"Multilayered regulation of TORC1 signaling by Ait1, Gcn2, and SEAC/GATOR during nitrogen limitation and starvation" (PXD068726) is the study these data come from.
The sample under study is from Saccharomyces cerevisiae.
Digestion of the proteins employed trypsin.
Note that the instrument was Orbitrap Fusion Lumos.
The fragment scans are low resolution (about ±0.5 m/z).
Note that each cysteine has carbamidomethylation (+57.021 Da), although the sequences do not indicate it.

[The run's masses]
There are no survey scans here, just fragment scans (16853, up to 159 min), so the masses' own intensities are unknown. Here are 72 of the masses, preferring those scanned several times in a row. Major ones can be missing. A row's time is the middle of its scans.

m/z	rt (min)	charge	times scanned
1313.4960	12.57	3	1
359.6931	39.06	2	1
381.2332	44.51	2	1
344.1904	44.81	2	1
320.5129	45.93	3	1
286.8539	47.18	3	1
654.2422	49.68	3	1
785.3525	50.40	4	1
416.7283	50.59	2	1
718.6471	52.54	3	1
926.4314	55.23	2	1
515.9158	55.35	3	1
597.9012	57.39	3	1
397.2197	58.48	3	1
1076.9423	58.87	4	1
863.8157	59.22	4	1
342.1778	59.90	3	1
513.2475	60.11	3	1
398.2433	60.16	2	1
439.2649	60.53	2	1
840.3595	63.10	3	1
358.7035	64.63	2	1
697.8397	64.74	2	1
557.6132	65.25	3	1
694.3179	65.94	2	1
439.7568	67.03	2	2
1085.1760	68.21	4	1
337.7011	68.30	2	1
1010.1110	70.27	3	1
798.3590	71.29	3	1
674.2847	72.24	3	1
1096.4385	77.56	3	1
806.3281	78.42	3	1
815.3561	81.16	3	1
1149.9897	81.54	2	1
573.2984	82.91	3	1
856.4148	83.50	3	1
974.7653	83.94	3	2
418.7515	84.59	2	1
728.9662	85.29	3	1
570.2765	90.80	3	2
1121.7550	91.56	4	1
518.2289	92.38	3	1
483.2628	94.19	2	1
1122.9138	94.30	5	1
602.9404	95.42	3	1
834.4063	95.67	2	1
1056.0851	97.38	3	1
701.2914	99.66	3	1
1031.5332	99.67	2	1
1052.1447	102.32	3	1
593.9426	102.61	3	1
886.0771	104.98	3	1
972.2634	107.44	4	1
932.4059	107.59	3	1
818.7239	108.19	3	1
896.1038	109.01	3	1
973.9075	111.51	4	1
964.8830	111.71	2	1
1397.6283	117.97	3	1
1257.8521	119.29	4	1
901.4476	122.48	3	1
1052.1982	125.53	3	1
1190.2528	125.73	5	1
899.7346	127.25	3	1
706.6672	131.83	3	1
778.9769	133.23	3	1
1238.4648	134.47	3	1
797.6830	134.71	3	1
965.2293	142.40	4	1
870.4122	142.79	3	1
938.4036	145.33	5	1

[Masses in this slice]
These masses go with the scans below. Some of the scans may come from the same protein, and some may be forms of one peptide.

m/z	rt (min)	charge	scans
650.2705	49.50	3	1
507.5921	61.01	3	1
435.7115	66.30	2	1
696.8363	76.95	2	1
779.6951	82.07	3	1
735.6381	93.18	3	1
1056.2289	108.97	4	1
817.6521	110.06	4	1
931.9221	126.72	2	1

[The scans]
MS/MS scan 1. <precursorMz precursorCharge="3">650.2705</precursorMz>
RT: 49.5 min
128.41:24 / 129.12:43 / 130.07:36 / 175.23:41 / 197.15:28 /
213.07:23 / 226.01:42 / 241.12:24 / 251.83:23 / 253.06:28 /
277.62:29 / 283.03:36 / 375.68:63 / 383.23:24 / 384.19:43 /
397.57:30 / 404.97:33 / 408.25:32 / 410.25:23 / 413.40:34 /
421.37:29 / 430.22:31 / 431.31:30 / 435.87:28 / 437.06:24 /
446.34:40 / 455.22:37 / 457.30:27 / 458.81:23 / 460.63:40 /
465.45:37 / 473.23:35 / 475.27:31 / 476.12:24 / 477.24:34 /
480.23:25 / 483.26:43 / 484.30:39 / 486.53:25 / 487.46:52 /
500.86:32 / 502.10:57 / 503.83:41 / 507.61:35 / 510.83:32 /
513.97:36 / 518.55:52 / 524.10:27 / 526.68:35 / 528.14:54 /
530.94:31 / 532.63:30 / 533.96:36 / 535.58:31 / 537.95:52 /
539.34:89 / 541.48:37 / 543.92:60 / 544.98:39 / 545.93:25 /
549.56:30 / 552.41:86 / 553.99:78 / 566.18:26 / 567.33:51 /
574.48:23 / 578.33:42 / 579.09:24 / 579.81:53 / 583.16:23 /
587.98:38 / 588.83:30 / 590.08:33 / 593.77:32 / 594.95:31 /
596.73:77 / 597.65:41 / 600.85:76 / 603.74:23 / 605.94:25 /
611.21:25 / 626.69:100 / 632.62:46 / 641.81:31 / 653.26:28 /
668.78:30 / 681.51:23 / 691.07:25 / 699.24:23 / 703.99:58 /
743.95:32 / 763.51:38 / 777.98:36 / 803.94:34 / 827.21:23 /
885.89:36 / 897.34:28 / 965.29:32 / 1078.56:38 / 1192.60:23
Interpreted peaks:
mz,ion
175.23,y1 +R
539.34,y4 +YSN
763.51,y6 +HS
1078.56,y9 +NNS
1192.60,y10 +N
596.73,y10(2+)
703.99,y12(2+) +TL
593.77,b11(2+)
653.26,y11(2+) or b12-H2O(2+)
Rank 1: SS[Phospho]SSNTLNNNSHSYSNR
Estimated confidence: less likely
Alternative assignments: S[Phospho]SSSNTLNNNSHSYSNR, less likely; SSS[Phospho]SNTLNNNSHSYSNR, less likely; SSSS[Phospho]NTLNNNSHSYSNR, less likely
Protein: Arrestin-related trafficking adapter 5 (ART5, P53244)

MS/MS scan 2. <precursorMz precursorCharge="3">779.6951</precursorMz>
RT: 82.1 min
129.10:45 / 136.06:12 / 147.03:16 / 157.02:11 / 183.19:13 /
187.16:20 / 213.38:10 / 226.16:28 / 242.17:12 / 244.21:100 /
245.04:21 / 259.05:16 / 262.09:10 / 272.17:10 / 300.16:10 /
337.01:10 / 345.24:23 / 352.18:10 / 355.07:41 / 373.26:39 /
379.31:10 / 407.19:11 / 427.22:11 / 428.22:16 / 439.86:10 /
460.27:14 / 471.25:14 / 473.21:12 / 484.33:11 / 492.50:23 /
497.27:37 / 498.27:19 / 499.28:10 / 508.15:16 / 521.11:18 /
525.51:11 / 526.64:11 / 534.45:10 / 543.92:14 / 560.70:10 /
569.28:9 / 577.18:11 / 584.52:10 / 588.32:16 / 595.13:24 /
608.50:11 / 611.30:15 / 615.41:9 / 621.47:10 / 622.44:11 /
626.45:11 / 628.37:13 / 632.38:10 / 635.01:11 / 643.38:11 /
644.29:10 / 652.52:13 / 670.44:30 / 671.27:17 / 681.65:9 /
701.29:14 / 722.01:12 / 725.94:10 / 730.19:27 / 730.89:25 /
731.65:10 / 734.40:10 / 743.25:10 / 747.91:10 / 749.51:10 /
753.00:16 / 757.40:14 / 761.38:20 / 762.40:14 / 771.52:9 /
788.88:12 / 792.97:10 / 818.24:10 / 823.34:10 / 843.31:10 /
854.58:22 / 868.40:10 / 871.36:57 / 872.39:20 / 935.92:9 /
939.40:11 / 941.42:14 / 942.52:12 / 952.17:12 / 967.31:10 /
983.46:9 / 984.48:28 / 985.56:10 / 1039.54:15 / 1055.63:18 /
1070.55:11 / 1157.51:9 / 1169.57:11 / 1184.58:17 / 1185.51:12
Interpreted peaks:
mz,ion
244.21,y2 +PK
345.24,y3 +T
460.27,y4 +D
670.44,y6 +PL
242.17,b2 +KI
628.37,b5 +QEE
757.40,b6 +E
379.31,b6(2+)
871.36,b7 +N
1055.63,b9 +LA
1169.57,b10 +N
939.40,b16(2+)
129.10,y1-H2O
226.16,y2-H2O
983.46,y9-H3PO4
1070.55,y10-H3PO4
1184.58,y11-H3PO4
611.30,b5-NH3
984.48,y17(2+) or b8
671.27,y6 M+1
872.39,b7 M+1
1185.51,y11-H3PO4 M+1
Rank 1: KIQEEENLANSDDT[Phospho]PLDTPK
Estimated confidence: more likely than not
Alternative assignments: KIQEEENLANS[Phospho]DDTPLDTPK, less likely
Protein: Protein NUD1 (NUD1, P32336)

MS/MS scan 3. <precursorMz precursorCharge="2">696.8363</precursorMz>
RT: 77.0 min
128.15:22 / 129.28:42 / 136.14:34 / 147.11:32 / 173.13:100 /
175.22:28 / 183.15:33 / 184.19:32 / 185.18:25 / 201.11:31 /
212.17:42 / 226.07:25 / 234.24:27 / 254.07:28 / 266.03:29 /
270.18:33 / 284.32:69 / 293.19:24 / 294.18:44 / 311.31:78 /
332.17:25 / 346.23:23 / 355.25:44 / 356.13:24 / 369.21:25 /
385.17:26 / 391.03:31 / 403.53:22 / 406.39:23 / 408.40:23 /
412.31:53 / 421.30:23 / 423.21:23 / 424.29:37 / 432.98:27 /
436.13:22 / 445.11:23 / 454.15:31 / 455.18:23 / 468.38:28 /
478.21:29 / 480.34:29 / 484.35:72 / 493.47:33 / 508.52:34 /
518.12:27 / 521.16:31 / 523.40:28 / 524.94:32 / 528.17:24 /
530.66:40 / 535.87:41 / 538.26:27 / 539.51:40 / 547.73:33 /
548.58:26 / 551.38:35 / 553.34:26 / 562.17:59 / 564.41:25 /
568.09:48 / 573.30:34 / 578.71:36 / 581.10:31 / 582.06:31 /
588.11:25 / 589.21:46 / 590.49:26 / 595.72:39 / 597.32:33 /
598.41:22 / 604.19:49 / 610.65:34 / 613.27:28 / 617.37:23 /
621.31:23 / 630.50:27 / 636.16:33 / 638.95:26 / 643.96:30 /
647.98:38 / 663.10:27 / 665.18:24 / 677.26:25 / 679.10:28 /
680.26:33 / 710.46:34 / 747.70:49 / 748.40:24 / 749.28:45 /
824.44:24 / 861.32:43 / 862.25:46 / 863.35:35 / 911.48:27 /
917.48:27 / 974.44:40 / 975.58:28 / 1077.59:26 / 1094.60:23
Interpreted peaks:
mz,ion
147.11,y1 +K
284.32,y2 +H
355.25,y3 +A
484.35,y4 +E
597.32,y5 +L
710.46,y6 +L
824.44,y7 +N
553.34,y9(2+) +NS[Phospho]
201.11,b2 +SI
129.28,y1-H2O
1094.60,y10-H3PO4
183.15,b2-H2O
270.18,b3-H2O
385.17,b4-NH3
173.13,a2
647.98,precursor-H3PO4(2+)
Rank 1: SISNS[Phospho]NLLEAHK
Estimated confidence: about even
Alternative assignments: SIS[Phospho]NSNLLEAHK, less likely
Protein: Protein NUD1 (NUD1, P32336)

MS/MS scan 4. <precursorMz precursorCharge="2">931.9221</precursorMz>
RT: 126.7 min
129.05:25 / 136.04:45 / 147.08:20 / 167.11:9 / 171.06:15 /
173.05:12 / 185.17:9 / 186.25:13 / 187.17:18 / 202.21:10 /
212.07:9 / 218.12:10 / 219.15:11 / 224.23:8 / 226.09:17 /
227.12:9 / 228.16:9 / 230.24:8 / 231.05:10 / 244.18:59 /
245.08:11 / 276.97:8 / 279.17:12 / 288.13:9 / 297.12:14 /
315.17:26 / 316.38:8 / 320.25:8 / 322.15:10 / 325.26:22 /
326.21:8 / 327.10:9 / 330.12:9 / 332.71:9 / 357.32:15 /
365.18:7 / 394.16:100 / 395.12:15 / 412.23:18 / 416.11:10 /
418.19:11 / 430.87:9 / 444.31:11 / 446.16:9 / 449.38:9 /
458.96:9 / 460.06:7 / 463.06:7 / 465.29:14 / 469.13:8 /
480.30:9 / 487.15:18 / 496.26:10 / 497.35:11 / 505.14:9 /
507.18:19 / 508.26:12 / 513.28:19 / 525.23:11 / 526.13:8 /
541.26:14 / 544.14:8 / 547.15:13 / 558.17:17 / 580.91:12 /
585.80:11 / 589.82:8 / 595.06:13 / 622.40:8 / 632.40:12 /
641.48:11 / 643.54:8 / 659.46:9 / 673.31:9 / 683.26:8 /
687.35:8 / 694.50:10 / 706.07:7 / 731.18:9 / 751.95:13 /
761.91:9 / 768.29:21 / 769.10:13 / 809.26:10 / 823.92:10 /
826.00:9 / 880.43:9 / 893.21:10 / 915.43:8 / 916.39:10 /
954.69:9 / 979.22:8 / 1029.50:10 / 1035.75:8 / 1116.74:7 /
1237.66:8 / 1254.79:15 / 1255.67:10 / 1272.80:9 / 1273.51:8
Interpreted peaks:
mz,ion
147.08,y1 +K
244.18,y2 +P
357.32,y3 +I
444.31,y4 +S
558.17,y5 +N
768.29,y7 +PL
915.43,y8 +F
1029.50,y9 +N
1116.74,y10 +S
279.17,b2 +YD
394.16,b3 +D
129.05,y1-H2O
226.09,y2-H2O
541.26,y5-NH3
465.29,a4
395.12,b3 M+1
769.10,y7 M+1
Rank 1: YDDVS[Phospho]SSNFPLNSIPK
Estimated confidence: about even
Alternative assignments: YDDVSS[Phospho]SNFPLNSIPK, less likely; YDDVSSS[Phospho]NFPLNSIPK, less likely
Protein: Phosphatidylinositol 4,5-bisphosphate-binding protein SLM2 (SLM2, P53955)

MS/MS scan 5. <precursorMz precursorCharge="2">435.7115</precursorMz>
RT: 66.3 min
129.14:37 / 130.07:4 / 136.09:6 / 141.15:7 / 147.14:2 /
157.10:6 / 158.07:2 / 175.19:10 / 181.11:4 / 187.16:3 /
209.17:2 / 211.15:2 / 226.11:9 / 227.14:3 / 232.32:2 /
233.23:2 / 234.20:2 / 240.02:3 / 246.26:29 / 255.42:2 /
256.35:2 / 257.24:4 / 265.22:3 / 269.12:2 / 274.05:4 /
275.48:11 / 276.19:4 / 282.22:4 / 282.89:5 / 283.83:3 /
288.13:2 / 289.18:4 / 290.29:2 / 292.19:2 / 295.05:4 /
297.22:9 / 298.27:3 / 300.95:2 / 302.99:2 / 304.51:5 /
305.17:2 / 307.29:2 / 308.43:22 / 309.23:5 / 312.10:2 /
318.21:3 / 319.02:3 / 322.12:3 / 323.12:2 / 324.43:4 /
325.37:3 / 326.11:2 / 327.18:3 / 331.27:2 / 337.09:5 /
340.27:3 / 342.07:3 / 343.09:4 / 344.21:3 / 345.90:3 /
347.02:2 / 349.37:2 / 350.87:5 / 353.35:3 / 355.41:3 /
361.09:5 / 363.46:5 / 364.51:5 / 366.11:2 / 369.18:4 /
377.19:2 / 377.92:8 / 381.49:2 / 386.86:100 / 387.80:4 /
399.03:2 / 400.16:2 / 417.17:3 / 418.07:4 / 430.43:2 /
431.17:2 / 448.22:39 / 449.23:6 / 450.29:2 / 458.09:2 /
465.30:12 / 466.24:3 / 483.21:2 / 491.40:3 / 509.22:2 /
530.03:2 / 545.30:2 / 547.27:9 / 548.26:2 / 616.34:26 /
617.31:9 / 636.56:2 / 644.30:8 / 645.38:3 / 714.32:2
Interpreted peaks:
mz,ion
175.19,y1 +R
448.22,y4 +SSV
547.27,y5 +V
431.17,y4-NH3
616.34,y6-H3PO4
226.11,b3-H3PO4
129.14,a2
386.86,precursor-H3PO4(2+)
449.23,y4 M+1
548.26,y5 M+1
617.31,y6-H3PO4 M+1
Rank 1: GVS[Phospho]VSSVR
Estimated confidence: almost certain
Protein: mRNA-binding protein PUF2 (PUF2, Q12221)

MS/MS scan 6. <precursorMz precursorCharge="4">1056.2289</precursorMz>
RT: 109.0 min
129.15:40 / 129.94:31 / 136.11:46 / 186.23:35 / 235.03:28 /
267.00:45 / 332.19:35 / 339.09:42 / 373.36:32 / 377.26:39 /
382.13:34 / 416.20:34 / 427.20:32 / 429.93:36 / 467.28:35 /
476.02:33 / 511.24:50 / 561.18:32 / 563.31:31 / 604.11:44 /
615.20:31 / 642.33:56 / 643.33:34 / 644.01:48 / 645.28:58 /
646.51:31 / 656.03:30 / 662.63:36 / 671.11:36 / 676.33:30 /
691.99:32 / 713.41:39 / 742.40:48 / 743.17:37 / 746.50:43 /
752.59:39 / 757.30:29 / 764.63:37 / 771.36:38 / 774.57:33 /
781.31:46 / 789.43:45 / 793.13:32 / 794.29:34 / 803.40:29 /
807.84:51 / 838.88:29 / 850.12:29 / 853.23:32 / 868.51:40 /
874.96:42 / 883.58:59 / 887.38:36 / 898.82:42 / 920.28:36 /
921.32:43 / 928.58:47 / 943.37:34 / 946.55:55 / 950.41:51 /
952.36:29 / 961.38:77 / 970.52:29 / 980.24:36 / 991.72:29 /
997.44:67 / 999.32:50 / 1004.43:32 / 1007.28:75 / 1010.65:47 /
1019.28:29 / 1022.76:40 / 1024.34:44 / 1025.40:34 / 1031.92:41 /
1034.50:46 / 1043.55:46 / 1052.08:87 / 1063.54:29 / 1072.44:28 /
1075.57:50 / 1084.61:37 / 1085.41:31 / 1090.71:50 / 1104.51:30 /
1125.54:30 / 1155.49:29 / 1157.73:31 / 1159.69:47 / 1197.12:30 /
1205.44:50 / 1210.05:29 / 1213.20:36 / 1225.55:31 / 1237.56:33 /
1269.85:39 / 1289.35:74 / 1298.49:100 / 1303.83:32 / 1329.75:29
Interpreted peaks: nothing assigned
Rank 1: no peptide assigned

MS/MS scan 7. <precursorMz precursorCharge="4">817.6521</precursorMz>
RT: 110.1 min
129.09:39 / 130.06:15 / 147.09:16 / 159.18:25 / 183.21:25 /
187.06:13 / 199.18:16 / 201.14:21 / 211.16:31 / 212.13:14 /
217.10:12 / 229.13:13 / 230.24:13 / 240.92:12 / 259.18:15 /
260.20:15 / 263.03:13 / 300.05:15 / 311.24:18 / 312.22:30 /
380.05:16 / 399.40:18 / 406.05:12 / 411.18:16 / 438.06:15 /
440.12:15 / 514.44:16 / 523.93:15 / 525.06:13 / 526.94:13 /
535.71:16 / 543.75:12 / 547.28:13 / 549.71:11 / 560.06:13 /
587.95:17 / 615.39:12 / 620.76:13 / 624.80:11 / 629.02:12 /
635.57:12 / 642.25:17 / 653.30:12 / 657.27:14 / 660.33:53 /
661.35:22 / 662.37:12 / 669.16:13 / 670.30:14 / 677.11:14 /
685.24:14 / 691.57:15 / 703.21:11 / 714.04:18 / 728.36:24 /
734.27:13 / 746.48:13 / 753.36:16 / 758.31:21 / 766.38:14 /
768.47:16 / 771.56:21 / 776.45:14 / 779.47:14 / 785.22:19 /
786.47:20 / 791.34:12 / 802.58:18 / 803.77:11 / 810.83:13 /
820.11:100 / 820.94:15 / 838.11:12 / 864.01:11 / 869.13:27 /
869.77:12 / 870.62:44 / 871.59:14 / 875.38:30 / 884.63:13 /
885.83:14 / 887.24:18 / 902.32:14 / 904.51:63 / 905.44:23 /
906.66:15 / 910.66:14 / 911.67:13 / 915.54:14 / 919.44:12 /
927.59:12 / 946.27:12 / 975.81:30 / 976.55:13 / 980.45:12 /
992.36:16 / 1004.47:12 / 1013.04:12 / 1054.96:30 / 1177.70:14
Interpreted peaks:
mz,ion
147.09,y1 +K
660.33,y6
904.51,y8 +PF
869.13,y15(2+)
919.44,y16(2+) +T
657.27,b6
728.36,b7 +A
875.38,b8 +F
1004.47,b9 +E
766.38,b14(2+)
129.09,y1-H2O
1013.04,b19-H3PO4(2+)
820.11,y15-H3PO4(2+) or y14(2+)
661.35,y6 M+1
905.44,y8 M+1
Rank 1: TKNESPAFEESPLTPNVS[Phospho]NLKPFPSQSNK
Estimated confidence: highly likely
Protein: Protein ORM2 (ORM2, Q06144)

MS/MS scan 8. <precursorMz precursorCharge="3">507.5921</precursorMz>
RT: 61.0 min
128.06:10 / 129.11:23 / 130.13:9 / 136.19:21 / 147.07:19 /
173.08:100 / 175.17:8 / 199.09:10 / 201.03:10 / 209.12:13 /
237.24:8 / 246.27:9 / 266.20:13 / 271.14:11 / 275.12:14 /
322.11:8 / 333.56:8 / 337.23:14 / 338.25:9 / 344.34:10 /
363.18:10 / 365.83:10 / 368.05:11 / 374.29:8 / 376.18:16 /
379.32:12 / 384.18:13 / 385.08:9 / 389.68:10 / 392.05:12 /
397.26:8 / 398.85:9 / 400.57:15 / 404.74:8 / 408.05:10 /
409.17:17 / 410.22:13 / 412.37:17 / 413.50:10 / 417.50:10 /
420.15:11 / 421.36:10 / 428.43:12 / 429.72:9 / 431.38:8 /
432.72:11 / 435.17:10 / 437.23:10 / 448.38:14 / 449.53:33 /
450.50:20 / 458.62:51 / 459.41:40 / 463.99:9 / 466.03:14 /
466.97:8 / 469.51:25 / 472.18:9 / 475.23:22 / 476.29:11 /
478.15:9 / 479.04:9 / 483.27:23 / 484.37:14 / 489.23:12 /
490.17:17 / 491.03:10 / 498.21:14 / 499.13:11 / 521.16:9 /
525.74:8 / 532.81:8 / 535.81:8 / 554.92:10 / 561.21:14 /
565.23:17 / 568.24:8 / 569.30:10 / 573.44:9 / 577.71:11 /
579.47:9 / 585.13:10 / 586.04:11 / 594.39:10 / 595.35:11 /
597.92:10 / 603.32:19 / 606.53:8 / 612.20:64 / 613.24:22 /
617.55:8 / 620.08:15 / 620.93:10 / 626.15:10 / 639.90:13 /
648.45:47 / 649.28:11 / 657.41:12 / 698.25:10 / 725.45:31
Interpreted peaks:
mz,ion
147.07,y1 +K
275.12,y2 +K
412.37,y3 +H
483.27,y4 +A
612.20,y5 +E
725.45,y6 +L
363.18,y6(2+)
201.03,b2 +SI
368.05,b3 +S[Phospho]
398.85,b7(2+)
384.18,b4-H3PO4
173.08,a2
613.24,y5 M+1
Rank 1: SIS[Phospho]NSNLLEAHKK
Estimated confidence: about even
Alternative assignments: S[Phospho]ISNSNLLEAHKK, less likely; SISNS[Phospho]NLLEAHKK, less likely
Protein: Protein NUD1 (NUD1, P32336)

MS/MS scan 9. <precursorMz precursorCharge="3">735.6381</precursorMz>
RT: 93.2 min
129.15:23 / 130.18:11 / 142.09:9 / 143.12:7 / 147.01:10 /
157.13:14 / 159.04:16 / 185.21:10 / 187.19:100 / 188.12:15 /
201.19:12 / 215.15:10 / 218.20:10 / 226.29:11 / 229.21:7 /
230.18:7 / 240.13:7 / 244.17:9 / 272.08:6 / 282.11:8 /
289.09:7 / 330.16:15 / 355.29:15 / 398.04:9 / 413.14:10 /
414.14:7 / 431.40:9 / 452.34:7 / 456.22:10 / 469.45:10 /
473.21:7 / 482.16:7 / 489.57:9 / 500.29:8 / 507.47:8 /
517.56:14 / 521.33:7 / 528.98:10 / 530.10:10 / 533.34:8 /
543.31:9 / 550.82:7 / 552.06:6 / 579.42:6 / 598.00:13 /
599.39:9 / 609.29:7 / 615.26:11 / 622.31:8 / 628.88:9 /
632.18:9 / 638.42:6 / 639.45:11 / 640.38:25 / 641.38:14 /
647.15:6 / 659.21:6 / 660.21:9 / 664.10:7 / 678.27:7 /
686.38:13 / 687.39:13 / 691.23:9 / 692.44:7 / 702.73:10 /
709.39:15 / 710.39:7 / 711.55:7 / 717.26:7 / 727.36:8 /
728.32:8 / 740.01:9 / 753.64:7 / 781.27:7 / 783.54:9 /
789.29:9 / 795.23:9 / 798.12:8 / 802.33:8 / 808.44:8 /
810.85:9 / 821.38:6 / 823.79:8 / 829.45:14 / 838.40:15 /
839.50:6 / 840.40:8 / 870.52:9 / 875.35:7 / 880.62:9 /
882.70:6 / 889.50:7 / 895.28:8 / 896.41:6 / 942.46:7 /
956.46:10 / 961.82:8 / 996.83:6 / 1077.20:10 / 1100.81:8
Interpreted peaks: nothing assigned
Rank 1: no confident match

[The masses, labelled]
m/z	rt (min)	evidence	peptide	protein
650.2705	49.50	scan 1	SS[Phospho]SSNTLNNNSHSYSNR (site uncertain)	ART5
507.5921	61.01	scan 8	SIS[Phospho]NSNLLEAHKK (site uncertain)	NUD1
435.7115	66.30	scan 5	GVS[Phospho]VSSVR	PUF2
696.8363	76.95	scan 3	SISNS[Phospho]NLLEAHK (site uncertain)	NUD1
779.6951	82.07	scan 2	KIQEEENLANSDDT[Phospho]PLDTPK (site uncertain)	NUD1
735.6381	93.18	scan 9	unassigned	-
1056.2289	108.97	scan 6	unassigned	-
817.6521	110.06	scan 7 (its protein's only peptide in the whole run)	TKNESPAFEESPLTPNVS[Phospho]NLKPFPSQSNK	ORM2 (rests on one peptide)
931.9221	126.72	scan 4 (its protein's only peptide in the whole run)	YDDVS[Phospho]SSNFPLNSIPK (site uncertain)	SLM2 (rests on one peptide)

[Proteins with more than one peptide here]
- Scans 2, 3 and 8: 3 peptides of Protein NUD1 (NUD1, P32336). These scans cover residues 375-394 and 417-429 of its 851 residues.